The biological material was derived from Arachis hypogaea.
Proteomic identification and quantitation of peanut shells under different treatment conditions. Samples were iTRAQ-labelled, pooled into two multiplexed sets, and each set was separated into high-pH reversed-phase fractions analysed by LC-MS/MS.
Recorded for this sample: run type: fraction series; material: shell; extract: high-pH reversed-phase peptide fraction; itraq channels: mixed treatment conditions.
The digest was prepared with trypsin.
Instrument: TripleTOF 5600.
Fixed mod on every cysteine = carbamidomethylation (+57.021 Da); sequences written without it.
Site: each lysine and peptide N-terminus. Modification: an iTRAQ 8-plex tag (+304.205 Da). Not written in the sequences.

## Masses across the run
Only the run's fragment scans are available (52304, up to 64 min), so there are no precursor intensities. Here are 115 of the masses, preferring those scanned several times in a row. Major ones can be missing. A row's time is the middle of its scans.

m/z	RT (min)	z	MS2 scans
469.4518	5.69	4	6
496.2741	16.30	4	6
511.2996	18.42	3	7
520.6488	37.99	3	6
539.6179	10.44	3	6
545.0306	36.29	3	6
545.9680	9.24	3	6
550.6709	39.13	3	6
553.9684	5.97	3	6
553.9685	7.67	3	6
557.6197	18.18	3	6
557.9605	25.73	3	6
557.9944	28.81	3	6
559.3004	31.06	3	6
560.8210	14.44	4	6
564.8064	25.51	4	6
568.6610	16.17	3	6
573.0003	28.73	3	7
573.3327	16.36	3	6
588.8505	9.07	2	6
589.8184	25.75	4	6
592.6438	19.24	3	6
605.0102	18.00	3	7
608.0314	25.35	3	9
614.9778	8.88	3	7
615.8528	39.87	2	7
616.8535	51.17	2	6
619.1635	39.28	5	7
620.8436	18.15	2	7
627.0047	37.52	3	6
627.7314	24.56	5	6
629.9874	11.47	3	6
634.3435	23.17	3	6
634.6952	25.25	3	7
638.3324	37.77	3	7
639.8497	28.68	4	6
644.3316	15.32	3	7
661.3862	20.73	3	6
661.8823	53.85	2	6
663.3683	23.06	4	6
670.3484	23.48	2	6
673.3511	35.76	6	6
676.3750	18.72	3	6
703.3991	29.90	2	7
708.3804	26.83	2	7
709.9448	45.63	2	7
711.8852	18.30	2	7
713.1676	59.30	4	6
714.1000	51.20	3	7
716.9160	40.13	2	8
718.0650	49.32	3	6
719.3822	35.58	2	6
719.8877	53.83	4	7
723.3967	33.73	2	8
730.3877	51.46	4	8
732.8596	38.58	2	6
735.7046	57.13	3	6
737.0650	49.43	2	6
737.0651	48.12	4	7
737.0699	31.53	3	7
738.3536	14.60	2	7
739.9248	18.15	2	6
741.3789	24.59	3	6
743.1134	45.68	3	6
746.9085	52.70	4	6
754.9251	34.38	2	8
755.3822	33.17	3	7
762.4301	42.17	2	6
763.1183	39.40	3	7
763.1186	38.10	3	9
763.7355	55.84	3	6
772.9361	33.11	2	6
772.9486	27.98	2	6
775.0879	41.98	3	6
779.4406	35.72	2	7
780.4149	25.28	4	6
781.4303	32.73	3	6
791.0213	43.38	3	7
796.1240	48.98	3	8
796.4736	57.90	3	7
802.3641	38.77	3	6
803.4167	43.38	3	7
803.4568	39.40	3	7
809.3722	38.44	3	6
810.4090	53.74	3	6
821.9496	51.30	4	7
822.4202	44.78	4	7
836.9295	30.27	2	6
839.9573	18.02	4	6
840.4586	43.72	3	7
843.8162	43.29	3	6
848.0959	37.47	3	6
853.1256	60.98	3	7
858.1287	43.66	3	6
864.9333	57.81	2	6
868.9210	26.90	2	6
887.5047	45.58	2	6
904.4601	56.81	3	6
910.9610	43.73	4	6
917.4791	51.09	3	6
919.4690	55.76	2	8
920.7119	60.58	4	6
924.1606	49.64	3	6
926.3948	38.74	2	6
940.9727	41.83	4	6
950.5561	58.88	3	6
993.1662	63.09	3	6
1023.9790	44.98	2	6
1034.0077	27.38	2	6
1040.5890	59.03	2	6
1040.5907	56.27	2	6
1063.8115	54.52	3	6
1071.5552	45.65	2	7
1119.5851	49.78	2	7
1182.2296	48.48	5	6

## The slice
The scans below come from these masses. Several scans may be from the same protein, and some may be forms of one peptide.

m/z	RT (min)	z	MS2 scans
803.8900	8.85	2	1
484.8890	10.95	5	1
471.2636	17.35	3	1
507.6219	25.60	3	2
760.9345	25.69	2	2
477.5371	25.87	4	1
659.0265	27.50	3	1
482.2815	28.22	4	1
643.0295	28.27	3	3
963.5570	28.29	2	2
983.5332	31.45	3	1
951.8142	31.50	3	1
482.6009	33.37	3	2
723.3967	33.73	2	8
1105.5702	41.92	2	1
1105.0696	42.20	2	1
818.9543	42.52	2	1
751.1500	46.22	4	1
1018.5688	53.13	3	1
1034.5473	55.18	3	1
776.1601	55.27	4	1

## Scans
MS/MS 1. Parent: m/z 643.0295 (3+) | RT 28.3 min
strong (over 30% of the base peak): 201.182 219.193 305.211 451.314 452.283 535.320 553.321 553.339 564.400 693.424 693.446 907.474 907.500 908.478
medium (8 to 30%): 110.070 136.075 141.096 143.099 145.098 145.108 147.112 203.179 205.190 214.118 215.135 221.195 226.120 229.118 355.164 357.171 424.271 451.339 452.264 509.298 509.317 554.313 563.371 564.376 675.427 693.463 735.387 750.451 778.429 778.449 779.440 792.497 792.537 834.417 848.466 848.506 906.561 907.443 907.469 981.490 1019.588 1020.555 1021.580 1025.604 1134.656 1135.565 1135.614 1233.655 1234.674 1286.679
Peak identities:
451.314	y1 +K
564.400	y2 +I
693.446	y3 +E
792.497	y4 +V
906.561	y5 +N
452.283	b1 +F
553.321	b2 +T
778.449	b4 +PQ
907.474	b5 +E
1020.555	b6 +L
1233.655	b8 +NV
675.427	y3-H2O
535.320	b2-H2O
305.211	whole tag
908.478	b5 isotope
Hits: {"FTPQELNVEIK as its M+1 isotope": "55%", "FTPQELN[+0.9840]VEIK": "25%", "another sequence or form": "20%"}
A deamidated peptide is hard to tell from a heavier isotope of the unmodified one.
Source protein: Electron transfer flavoprotein alpha/beta-subunit N-terminal domain-containing protein (Ahy_B09g098079, A0A444XQN2), if the peptide is right

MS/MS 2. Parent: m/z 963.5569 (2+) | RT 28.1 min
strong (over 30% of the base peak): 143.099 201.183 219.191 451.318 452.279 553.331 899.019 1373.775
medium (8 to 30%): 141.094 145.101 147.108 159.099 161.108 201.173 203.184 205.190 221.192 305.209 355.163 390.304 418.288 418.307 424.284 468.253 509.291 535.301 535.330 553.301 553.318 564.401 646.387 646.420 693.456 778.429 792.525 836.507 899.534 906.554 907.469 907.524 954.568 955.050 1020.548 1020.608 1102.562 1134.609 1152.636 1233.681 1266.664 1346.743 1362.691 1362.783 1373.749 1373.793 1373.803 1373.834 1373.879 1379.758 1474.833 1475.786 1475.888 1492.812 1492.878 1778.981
Peak identities:
451.318	y1 +K
564.401	y2 +I
693.456	y3 +E
792.525	y4 +V
906.554	y5 +N
1373.793	y9
1474.833	y10 +T
452.279	b1 +F
553.331	b2 +T
778.429	b4 +PQ
907.469	b5 +E
1020.548	b6 +L
1134.609	b7 +N
1233.681	b8 +V
1475.786	b10 +EI
424.284	a1
954.568	precursor-H2O++
955.050	precursor-NH3++
355.163	int. PQE
Hits: {"FTPQELNVEIK": "99%"}
Source protein: Electron transfer flavoprotein alpha/beta-subunit N-terminal domain-containing protein (Ahy_B09g098079, A0A444XQN2)

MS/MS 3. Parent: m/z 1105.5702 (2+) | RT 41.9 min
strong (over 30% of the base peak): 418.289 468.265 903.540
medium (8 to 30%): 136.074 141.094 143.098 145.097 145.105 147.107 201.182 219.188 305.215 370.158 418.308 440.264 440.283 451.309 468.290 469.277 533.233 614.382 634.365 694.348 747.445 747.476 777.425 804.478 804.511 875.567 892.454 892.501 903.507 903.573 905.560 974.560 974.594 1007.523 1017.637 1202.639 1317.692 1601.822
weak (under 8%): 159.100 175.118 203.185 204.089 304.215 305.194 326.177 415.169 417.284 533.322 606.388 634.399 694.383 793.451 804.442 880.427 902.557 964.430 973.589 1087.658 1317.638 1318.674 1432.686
Peak identities:
614.382	y2 +YK
1317.638	y7
694.383	b3 +YPE
793.451	b4 +V
892.501	b5 +V
1007.523	b6 +D
1317.692	b8 +FY
1432.686	b9 +D
440.283	a1
136.074	imm. Y
305.215	whole tag
Hits: {"YPEVVDFYDYYK as its M+1 isotope": "65%", "another sequence or form": "35%"}
Source protein: glutamate synthase (ferredoxin) (Ahy_B06g080360, A0A444YHX7), if the peptide is right

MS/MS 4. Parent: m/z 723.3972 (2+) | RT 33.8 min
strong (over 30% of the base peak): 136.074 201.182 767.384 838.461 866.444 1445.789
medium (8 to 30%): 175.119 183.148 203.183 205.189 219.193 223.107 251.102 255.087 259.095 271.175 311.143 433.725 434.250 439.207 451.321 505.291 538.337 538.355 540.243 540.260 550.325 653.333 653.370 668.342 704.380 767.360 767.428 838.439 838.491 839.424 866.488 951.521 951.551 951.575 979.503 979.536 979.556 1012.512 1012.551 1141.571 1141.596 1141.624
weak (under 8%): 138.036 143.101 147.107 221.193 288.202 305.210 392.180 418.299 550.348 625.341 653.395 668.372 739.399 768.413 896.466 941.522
Peak identities:
175.119	y1 +R
288.202	y2 +L
550.325	y4 +YV
941.522	y7 +YVE
1012.551	y8 +A
434.250	b1 +E
505.291	b2 +A
767.428	b4 +YV
896.466	b5 +E
271.175	y2-NH3
1445.789	precursor
136.074	imm. Y
305.210	whole tag
Hits: {"EAYVEYVLR": "99%"}
Source protein: N-acetyltransferase domain-containing protein (Ahy_A08g038253, A0A445BSY9)

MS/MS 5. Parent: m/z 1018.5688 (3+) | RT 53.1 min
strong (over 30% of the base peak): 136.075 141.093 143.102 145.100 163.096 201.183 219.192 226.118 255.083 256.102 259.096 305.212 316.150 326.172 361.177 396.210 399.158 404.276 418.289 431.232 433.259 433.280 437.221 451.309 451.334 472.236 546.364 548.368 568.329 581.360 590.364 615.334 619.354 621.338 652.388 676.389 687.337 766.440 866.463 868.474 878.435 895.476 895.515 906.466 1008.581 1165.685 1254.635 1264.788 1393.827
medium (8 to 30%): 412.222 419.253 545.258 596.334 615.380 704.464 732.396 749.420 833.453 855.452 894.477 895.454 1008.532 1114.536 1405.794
Peak identities:
548.368	y2 +PK
704.464	y3 +R
1165.685	y6 +WFQ
433.280	b1 +Q
596.334	b2 +Y
766.440	b4 +VA
895.476	b5 +E
1008.581	b6 +I
749.420	b4-NH3
568.329	a2
136.075	imm. Y
305.212	whole tag
Hits: {"QYVAEIPQLSNLEVWFQRPK": "90%"}
Source protein: ATP phosphoribosyltransferase (Ahy_B04g069254, A0A444ZC22)

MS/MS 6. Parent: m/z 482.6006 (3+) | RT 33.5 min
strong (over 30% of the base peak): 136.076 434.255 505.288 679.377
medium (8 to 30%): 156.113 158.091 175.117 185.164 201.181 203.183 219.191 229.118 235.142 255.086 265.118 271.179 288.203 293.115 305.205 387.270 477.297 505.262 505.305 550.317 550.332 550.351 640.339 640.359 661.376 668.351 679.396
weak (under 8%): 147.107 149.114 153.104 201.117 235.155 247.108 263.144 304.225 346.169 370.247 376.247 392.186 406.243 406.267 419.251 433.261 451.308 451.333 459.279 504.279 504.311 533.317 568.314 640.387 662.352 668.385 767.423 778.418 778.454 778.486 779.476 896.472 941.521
Same neutral mass as scan 4, in a different charge state and at about the same time. The peaks in common include that scan's b1, b2, b4, b5, y1, y2, y4 and y7.
Peak identities:
175.117	y1 +R
288.203	y2 +L
387.270	y3 +V
550.332	y4 +Y
679.377	y5 +E
778.454	y6 +V
941.521	y7 +Y
434.255	b1 +E
505.288	b2 +A
668.351	b3 +Y
767.423	b4 +V
896.472	b5 +E
158.091	y1-NH3
271.179	y2-NH3
370.247	y3-NH3
533.317	y4-NH3
661.376	y5-H2O
662.352	y5-NH3
406.267	a1
477.297	a2
640.359	a3
229.118	int. VE
265.118	int. EY-CO
293.115	int. EY
505.262	int. EYVL
136.076	imm. Y
Hits: {"EAYVEYVLR": "99%"}
Source protein: N-acetyltransferase domain-containing protein (Ahy_A08g038253, A0A445BSY9)

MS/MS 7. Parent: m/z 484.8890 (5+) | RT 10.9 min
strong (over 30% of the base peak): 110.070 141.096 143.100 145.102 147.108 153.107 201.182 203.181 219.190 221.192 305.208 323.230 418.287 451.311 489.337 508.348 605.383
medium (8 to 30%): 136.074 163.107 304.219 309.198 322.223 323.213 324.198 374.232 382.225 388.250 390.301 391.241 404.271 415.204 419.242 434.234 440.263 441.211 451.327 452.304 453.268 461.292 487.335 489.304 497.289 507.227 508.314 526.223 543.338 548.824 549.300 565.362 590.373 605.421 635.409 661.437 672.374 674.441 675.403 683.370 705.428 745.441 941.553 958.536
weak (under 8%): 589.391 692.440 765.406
Peak identities:
451.311	y1 +K
605.383	y3 +PG
418.287	b1 +I
489.337	b2 +A
745.441	b5 +QGA
390.301	a1
589.391	a3
305.208	whole tag
Hits: {"IAQGAKPGEGGQLPGK": "90%"}
Source protein: glutamate synthase (ferredoxin) (Ahy_B06g080360, A0A444YHX7)

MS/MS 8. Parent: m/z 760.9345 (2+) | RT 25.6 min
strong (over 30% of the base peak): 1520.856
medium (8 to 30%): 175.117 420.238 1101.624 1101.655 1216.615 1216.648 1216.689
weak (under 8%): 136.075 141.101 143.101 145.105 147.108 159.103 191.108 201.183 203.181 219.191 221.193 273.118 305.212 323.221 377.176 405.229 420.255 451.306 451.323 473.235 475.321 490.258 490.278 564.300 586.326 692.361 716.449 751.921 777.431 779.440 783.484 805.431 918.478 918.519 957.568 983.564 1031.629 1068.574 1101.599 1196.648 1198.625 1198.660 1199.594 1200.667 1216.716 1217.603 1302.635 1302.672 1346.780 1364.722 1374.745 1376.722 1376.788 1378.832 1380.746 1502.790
Peak identities:
175.117	y1 +R
377.176	y3 +SD
490.258	y4 +L
957.568	y8
1101.624	y10 +GS
420.238	b1 +N[+0.9840]
564.300	b3 +GS
692.361	b4 +Q
805.431	b5 +L
918.519	b6 +L
273.118	y2-NH3
473.235	y4-NH3
586.326	y5-NH3
751.921	precursor-H2O++
1520.856	precursor
305.212	whole tag
Hits: {"N[+0.9840]GSQLLILSDR": "99%"}
Source protein: glutamate synthase (ferredoxin) (Ahy_B06g080360, A0A444YHX7)

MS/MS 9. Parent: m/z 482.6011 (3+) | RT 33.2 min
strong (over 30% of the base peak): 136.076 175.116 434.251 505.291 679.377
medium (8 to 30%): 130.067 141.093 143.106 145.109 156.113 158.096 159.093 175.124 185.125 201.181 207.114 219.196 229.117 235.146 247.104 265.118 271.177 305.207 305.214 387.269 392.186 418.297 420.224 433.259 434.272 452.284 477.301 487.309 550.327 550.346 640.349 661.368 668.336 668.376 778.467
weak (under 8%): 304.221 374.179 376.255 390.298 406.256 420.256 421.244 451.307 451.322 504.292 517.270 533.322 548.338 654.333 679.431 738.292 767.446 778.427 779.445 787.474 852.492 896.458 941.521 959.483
The same precursor as scan 6 and at about the same time. Recurring here: scan 6's b1, b2, b5, y1, y3, y4, y5 and y7.
Peak identities:
175.116	y1 +R
387.269	y3 +VL
550.327	y4 +Y
679.377	y5 +E
778.427	y6 +V
941.521	y7 +Y
434.251	b1 +E
505.291	b2 +A
896.458	b5 +YVE
271.177	y2-NH3
661.368	y5-H2O
406.256	a1
477.301	a2
640.349	a3
229.117	int. VE
136.076	imm. Y
Hits: {"EAYVEYVLR": "99%"}
Source protein: N-acetyltransferase domain-containing protein (Ahy_A08g038253, A0A445BSY9)

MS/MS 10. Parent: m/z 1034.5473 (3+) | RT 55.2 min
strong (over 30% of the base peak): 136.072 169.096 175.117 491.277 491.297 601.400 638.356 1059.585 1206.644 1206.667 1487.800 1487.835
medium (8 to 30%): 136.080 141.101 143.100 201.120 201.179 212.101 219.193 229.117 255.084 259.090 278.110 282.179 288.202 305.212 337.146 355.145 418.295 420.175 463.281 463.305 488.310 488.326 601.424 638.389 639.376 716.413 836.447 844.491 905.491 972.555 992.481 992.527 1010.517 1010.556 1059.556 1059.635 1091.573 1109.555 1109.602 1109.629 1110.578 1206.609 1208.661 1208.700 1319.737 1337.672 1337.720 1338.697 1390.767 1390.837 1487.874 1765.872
Peak identities:
175.117	y1 +R
288.202	y2 +I
488.326	y4 +SI
601.400	y5 +L
844.491	y7 +QD
972.555	y8 +Q
1059.585	y9 +S
1206.644	y10 +F
1319.737	y11 +I
1390.767	y12 +A
1487.835	y13 +P
491.297	b1 +W
638.356	b2 +F
836.447	b4 +PT
1010.517	b6 +SS
1109.602	b7 +V
1208.661	b8 +V
1337.720	b9 +E
905.491	b5-H2O
992.527	b6-H2O
1091.573	b7-H2O
1765.872	b13-NH3
463.305	a1
141.101	int. PA-CO
169.096	int. PA
212.101	int. NP
229.117	int. VE
282.179	int. PAI
305.212	whole tag
Hits: {"WFPTSSVVEYNPAIFSQQDLSIIR": "99%"}
Source protein: AB hydrolase-1 domain-containing protein (Ahy_B07g087042, A0A444YB73)

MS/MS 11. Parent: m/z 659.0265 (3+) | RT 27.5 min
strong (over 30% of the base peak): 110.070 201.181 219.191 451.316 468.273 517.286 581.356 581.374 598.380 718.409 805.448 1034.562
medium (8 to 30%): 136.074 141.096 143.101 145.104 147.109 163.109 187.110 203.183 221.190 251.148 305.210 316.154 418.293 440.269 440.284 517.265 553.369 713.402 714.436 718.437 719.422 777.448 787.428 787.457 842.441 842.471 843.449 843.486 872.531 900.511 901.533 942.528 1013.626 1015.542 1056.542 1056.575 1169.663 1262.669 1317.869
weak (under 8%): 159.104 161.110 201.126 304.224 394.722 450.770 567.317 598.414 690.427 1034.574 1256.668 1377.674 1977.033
Peak identities:
451.316	y1 +K
598.380	y2 +F
713.402	y3 +D
842.441	y4 +E
1056.542	y6 +DV
1256.668	y8 +SL
468.273	b1 +Y
581.356	b2 +L
718.409	b3 +H
805.448	b4 +S
517.286	b6++ +LD
787.428	b4-H2O
900.511	b5-H2O
450.770	b5-H2O++
1015.542	b6-H2O
440.284	a1
553.369	a2
690.427	a3
777.448	a4
251.148	int. LH
110.070	imm. H
136.074	imm. Y
305.210	whole tag
843.449	y4 isotope
Hits: {"YLHSLDVEDFK as its M+1 isotope": "90%"}
Source protein: NAP1-related protein (Ahy_B04g073274, A0A444ZQ09)

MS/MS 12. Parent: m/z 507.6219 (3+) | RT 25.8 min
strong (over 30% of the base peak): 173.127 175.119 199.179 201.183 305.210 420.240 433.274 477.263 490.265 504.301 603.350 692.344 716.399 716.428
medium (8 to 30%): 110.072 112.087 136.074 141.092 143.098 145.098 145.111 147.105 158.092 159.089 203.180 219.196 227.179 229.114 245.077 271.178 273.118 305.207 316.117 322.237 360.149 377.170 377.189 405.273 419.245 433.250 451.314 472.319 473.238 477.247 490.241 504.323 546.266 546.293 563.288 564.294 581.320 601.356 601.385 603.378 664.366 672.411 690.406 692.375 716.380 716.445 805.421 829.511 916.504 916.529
The same neutral mass as scan 8, in a different charge state and at about the same time. Recurring here: that scan's b1, b3, b5, y1 and y4.
Peak identities:
175.119	y1 +R
490.265	y4 +LSD
603.350	y5 +I
716.428	y6 +L
829.511	y7 +L
420.240	b1 +N[+0.9840]
477.263	b2 +G
564.294	b3 +S
692.344	b4 +Q
805.421	b5 +L
158.092	y1-NH3
273.118	y2-NH3
360.149	y3-NH3
473.238	y4-NH3
546.293	b3-H2O
112.087	imm. R-NH3
305.210	whole tag
Hits: {"N[+0.9840]GSQLLILSDR": "99%"}
Source protein: glutamate synthase (ferredoxin) (Ahy_B06g080360, A0A444YHX7)

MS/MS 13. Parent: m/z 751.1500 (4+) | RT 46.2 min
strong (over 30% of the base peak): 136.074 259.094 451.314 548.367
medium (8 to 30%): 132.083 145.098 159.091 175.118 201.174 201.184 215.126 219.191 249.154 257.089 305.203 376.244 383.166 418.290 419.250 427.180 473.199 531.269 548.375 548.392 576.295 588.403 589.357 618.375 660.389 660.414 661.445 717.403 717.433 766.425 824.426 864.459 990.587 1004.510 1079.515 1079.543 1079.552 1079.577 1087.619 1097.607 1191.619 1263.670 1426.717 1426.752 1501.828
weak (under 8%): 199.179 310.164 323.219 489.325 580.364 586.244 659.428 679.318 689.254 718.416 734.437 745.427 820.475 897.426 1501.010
Peak identities:
451.314	y1 +K
548.367	y2 +P
661.445	y3 +I
990.587	y6 +DTL
419.250	b1 +N
589.357	b3 +VA
660.389	b4 +A
717.433	b5 +G
864.459	b6 +M[+15.9949]
1079.543	b9 +TGG
1263.670	b11 +LA
1426.717	b12 +Y
1087.619	y7-H2O
1004.510	b8-H2O
136.074	imm. Y
Hits: {"NVAAGM[+15.9949]TGGLAYILDEDDTLIPK": "99%"}
Source protein: glutamate synthase (ferredoxin) (Ahy_B06g080360, A0A444YHX7)

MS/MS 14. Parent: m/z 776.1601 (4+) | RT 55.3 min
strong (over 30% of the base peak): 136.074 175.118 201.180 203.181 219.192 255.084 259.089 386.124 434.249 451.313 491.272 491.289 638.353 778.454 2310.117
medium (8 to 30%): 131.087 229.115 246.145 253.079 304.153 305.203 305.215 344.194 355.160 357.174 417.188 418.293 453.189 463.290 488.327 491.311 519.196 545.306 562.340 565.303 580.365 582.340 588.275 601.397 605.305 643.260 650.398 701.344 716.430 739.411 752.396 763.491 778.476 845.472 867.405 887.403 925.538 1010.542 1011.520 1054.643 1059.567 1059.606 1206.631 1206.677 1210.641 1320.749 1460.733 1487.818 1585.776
Same neutral mass as scan 10, at another charge and at about the same time. Recurring here: that scan's b1, b2, y1, y4, y5, y9, y10 and y13.
Peak identities:
175.118	y1 +R
488.327	y4 +SII
601.397	y5 +L
716.430	y6 +D
1059.567	y9 +SQQ
1206.631	y10 +F
1487.818	y13 +PAI
491.289	b1 +W
638.353	b2 +F
1010.542	b6
463.290	a1
357.174	int. QDL
136.074	imm. Y
Hits: {"WFPTSSVVEYNPAIFSQQDLSIIR": "90%"}
Source protein: AB hydrolase-1 domain-containing protein (Ahy_B07g087042, A0A444YB73)

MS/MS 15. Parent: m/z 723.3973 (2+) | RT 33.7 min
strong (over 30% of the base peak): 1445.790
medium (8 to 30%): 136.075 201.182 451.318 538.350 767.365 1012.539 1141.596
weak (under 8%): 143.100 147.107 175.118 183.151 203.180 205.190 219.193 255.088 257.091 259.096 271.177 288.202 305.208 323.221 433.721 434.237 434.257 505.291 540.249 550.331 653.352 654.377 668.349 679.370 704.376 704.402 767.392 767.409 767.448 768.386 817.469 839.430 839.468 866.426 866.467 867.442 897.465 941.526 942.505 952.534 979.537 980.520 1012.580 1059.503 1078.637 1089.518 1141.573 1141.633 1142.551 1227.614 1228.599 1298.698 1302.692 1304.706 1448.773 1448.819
Same neutral mass as scan 6, at another charge and at about the same time. The peaks in common include that scan's b1, b2, b3, b4, y1, y2, y4 and y5.
Peak identities:
175.118	y1 +R
288.202	y2 +L
550.331	y4 +YV
679.370	y5 +E
1012.539	y8 +AYV
434.257	b1 +E
505.291	b2 +A
668.349	b3 +Y
767.409	b4 +V
1059.503	b6 +EY
271.177	y2-NH3
1445.790	precursor
136.075	imm. Y
305.208	whole tag
Hits: {"EAYVEYVLR": "99%"}
Source protein: N-acetyltransferase domain-containing protein (Ahy_A08g038253, A0A445BSY9)

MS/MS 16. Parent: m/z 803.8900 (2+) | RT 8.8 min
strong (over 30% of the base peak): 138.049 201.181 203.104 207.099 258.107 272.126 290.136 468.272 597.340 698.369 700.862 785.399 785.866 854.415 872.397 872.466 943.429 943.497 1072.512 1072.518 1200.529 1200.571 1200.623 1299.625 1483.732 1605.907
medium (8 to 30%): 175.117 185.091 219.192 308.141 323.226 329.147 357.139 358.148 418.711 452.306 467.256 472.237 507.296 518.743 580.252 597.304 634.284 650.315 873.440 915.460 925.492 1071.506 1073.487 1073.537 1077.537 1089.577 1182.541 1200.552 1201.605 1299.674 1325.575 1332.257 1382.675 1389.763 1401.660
Peak identities:
207.099	y2 +TS
308.141	y3 +T
468.272	b1 +Y
698.369	b3 +ET
785.399	b4 +S
1072.512	b7 +SAE
1200.571	b8 +Q
1299.625	b9 +V
290.136	y3-H2O
854.415	b5-H2O
1182.541	b8-H2O
1382.675	b10-H2O
1483.732	b11-H2O
329.147	int. AEQ
Hits: {"YETSSAEQVTTS": "99%"}
Source protein: glutamate synthase (ferredoxin) (Ahy_B06g080360, A0A444YHX7)

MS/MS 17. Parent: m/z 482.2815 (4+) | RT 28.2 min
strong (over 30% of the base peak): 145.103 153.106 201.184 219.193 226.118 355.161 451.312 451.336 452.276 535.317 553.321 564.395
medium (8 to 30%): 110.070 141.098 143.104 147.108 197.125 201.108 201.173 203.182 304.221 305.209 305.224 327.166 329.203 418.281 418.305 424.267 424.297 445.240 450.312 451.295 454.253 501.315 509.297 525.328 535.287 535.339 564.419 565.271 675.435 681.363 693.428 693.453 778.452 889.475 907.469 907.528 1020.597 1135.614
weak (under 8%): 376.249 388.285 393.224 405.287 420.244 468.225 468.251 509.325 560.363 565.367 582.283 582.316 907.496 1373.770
The same neutral mass as scan 2, at another charge and at about the same time. Recurring here: scan 2's b1, b2, b5, y1, y2 and y9.
Peak identities:
451.312	y1 +K
564.395	y2 +I
693.428	y3 +E
1373.770	y9
452.276	b1 +F
553.321	b2 +T
907.469	b5 +PQE
675.435	y3-H2O
501.315	y6-H2O++
535.317	b2-H2O
889.475	b5-H2O
525.328	a2
582.283	int. PQELN
305.209	whole tag
Hits: {"FTPQELNVEIK": "99%"}
Source protein: Electron transfer flavoprotein alpha/beta-subunit N-terminal domain-containing protein (Ahy_B09g098079, A0A444XQN2)

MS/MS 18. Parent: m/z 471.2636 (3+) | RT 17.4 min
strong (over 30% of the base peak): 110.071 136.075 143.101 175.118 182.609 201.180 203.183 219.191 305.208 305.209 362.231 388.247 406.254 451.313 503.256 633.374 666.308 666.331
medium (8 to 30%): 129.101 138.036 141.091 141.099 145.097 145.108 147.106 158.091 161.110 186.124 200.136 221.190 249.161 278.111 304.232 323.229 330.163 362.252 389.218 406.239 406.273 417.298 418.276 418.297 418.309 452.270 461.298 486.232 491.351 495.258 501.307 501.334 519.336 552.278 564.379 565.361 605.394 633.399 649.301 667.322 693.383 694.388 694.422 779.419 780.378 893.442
Peak identities:
175.118	y1 +R
389.218	y3 +VD
503.256	y4 +N
666.331	y5 +Y
779.419	y6 +I
893.442	y7 +N
406.254	b1 +T
519.336	b2 +I
633.399	b3 +N
158.091	y1-NH3
486.232	y4-NH3
649.301	y5-NH3
495.258	y8-NH3++
501.334	b2-H2O
491.351	a2
605.394	a3
136.075	imm. Y
Hits: {"TINIYNVDR": "99%"}
Source protein: glutamate synthase (ferredoxin) (Ahy_B06g080360, A0A444YHX7)

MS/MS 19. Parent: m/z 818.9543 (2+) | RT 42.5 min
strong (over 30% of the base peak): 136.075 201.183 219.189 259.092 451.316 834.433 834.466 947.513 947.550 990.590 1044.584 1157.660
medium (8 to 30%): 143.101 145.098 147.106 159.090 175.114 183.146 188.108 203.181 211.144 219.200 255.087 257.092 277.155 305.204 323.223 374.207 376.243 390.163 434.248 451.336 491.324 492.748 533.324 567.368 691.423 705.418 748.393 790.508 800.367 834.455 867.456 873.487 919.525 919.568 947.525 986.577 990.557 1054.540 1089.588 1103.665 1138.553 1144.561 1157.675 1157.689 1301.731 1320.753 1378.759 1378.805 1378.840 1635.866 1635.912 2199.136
Peak identities:
434.248	b1 +E
533.324	b2 +V
705.418	b4 +TA
834.455	b5 +E
947.525	b6 +L
1044.584	b7 +P
1157.675	b8 +I
1320.753	b9 +Y
136.075	imm. Y
Hits: {"EVTAELPIYLAN": "70%", "another sequence or form": "30%"}
Source protein: threonine synthase (Ahy_B08g094345, A0A444Y8N8), if the peptide is right

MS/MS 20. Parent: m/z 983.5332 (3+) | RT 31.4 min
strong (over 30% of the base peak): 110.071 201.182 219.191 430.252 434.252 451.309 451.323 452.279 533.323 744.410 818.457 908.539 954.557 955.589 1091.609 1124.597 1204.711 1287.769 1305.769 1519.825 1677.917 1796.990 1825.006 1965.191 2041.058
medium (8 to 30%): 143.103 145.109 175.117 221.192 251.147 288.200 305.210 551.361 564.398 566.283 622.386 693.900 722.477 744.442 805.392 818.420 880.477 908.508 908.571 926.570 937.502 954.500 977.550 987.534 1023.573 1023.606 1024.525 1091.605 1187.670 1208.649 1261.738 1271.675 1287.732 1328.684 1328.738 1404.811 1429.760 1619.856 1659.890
Peak identities:
451.323	y1 +K
564.398	y2 +I
722.477	y4 +GT
908.539	y6 +GE
1023.573	y7 +N[+0.9840]
1124.597	y8 +T
1271.675	y9 +F
1328.684	y10 +G
1429.760	y11 +T
1208.649	y20++
434.252	b1 +E
533.323	b2 +V
744.410	b4 +PN
954.557	b6 +PI
1091.609	b7 +H
1204.711	b8 +L
1305.769	b9 +T
1404.811	b10 +V
1519.825	b11 +D
1677.917	b13 +TG
1825.006	b14 +F
2041.058	b16 +TN[+0.9840]
1187.670	b8-NH3
1287.732	b9-H2O
693.900	b10-H2O++
1659.890	b13-H2O
954.500	b15-H2O++
1796.990	a14
110.071	imm. H
Hits: {"EVPNPIHLTVDTGFTN[+0.9840]GEGTIK": "99%"}
Source protein: Eukaryotic translation initiation factor 3 subunit F (Ahy_A10g049714, A0A444X2Q0)

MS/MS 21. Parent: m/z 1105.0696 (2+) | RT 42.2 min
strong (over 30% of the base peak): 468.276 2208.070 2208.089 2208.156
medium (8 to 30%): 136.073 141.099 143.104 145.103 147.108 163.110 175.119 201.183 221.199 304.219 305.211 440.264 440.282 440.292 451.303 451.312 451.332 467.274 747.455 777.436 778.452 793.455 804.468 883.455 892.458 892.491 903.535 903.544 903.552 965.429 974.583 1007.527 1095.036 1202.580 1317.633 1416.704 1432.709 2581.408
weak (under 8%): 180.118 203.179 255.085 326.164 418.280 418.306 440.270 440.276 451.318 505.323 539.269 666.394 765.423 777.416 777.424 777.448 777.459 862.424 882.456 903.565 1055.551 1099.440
Peak identities:
451.318	y1 +K
777.448	y3 +YY
892.458	y4 +D
1055.551	y5 +Y
1202.580	y6 +F
1317.633	y7 +D
1416.704	y8 +V
468.276	b1 +Y
793.455	b4 +PEV
892.491	b5 +V
1007.527	b6 +D
1432.709	b9 +FYD
862.424	y11-H2O++
440.282	a1
136.073	imm. Y
305.211	whole tag
Hits: {"YPEVVDFYDYYK": "99%"}
Source protein: glutamate synthase (ferredoxin) (Ahy_B06g080360, A0A444YHX7)

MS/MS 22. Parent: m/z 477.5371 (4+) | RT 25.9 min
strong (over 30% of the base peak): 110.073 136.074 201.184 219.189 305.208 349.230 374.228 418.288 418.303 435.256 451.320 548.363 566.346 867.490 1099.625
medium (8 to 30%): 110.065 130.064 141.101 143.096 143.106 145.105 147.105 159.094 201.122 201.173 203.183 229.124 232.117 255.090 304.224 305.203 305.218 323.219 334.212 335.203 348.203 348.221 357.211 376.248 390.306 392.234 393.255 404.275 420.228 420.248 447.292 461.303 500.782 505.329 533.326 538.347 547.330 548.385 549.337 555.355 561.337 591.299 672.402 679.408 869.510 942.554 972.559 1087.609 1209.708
Peak identities:
451.320	y1 +K
548.363	y2 +P
418.303	b1 +L
555.355	b2 +H
357.211	b4++ +TG
869.510	b6 +VG
435.256	b6++
500.782	b7++ +M
1099.625	b8 +V
390.306	a1
110.073	imm. H
Hits: {"LHTGVGMVFLPK": "99%"}
Source protein: glutamate synthase (ferredoxin) (Ahy_B06g080360, A0A444YHX7)

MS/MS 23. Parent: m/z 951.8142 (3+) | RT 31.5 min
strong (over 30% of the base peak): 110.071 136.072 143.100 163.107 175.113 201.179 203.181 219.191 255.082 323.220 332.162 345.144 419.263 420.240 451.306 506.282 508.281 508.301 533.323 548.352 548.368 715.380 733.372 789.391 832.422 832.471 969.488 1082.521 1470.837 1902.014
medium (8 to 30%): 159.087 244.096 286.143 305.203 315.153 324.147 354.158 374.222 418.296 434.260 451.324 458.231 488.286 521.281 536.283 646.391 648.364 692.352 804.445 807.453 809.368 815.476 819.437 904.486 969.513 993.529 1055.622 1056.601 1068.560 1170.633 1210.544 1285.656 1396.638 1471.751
Peak identities:
715.380	y6
1055.622	y9 +QLV
1170.633	y10 +D
1285.656	y11 +D
419.263	b1 +N
733.372	b4 +EGQ
969.513	b6 +VH
1068.560	b7 +V
110.071	imm. H
Hits: {"NEGQVHVWQGEDDQLVPAMLQR": "90%"}
Source protein: AB hydrolase-1 domain-containing protein (Ahy_B07g087042, A0A444YB73)

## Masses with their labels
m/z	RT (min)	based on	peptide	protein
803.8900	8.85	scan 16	YETSSAEQVTTS	glutamate synthase (ferredoxin) (A0A444YHX7)
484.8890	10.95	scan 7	IAQGAKPGEGGQLPGK	glutamate synthase (ferredoxin) (A0A444YHX7)
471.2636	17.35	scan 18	TINIYNVDR	glutamate synthase (ferredoxin) (A0A444YHX7)
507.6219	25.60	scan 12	N[+0.9840]GSQLLILSDR	glutamate synthase (ferredoxin) (A0A444YHX7)
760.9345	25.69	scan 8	N[+0.9840]GSQLLILSDR	glutamate synthase (ferredoxin) (A0A444YHX7)
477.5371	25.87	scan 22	LHTGVGMVFLPK	glutamate synthase (ferredoxin) (A0A444YHX7)
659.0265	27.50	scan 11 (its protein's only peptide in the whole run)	YLHSLDVEDFK as its M+1 isotope	NAP1-related protein (A0A444ZQ09) (rests on one peptide)
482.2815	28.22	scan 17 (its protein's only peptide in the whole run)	FTPQELNVEIK	Electron transfer flavoprotein alpha/beta-subunit N-terminal domain-containing protein (A0A444XQN2) (rests on one peptide)
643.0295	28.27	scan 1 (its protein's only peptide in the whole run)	FTPQELNVEIK as its M+1 isotope (uncertain)	Electron transfer flavoprotein alpha/beta-subunit N-terminal domain-containing protein (A0A444XQN2), if the peptide is right (rests on one peptide)
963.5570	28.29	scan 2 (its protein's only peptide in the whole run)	FTPQELNVEIK	Electron transfer flavoprotein alpha/beta-subunit N-terminal domain-containing protein (A0A444XQN2) (rests on one peptide)
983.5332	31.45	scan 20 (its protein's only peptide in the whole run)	EVPNPIHLTVDTGFTN[+0.9840]GEGTIK	Eukaryotic translation initiation factor 3 subunit F (A0A444X2Q0) (rests on one peptide)
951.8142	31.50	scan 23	NEGQVHVWQGEDDQLVPAMLQR	AB hydrolase-1 domain-containing protein (A0A444YB73)
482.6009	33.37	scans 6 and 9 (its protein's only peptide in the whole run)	EAYVEYVLR	N-acetyltransferase domain-containing protein (A0A445BSY9) (rests on one peptide)
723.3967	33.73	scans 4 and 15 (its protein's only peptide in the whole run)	EAYVEYVLR	N-acetyltransferase domain-containing protein (A0A445BSY9) (rests on one peptide)
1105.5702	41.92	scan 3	YPEVVDFYDYYK as its M+1 isotope (uncertain)	glutamate synthase (ferredoxin) (A0A444YHX7), if the peptide is right
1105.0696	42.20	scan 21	YPEVVDFYDYYK	glutamate synthase (ferredoxin) (A0A444YHX7)
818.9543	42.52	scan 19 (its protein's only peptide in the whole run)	EVTAELPIYLAN (uncertain)	threonine synthase (A0A444Y8N8), if the peptide is right (rests on one peptide)
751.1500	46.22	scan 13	NVAAGM[+15.9949]TGGLAYILDEDDTLIPK	glutamate synthase (ferredoxin) (A0A444YHX7)
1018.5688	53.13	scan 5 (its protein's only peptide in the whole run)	QYVAEIPQLSNLEVWFQRPK	ATP phosphoribosyltransferase (A0A444ZC22) (rests on one peptide)
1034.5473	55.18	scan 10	WFPTSSVVEYNPAIFSQQDLSIIR	AB hydrolase-1 domain-containing protein (A0A444YB73)
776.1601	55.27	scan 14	WFPTSSVVEYNPAIFSQQDLSIIR	AB hydrolase-1 domain-containing protein (A0A444YB73)

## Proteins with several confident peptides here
- Scans 7, 8, 12, 13, 16, 18, 21 and 22: 7 peptides of glutamate synthase (ferredoxin) (Ahy_B06g080360, A0A444YHX7). These scans cover residues 178-189, 422-433, 708-718, 1104-1119, 1407-1415, 1556-1578 and 1646-1657 of its 1661 residues. Scan 3 may belong here too.
- Scans 10, 14 and 23: 2 peptides of AB hydrolase-1 domain-containing protein (Ahy_B07g087042, A0A444YB73). These scans cover residues 215-238 and 284-305 of its 343 residues.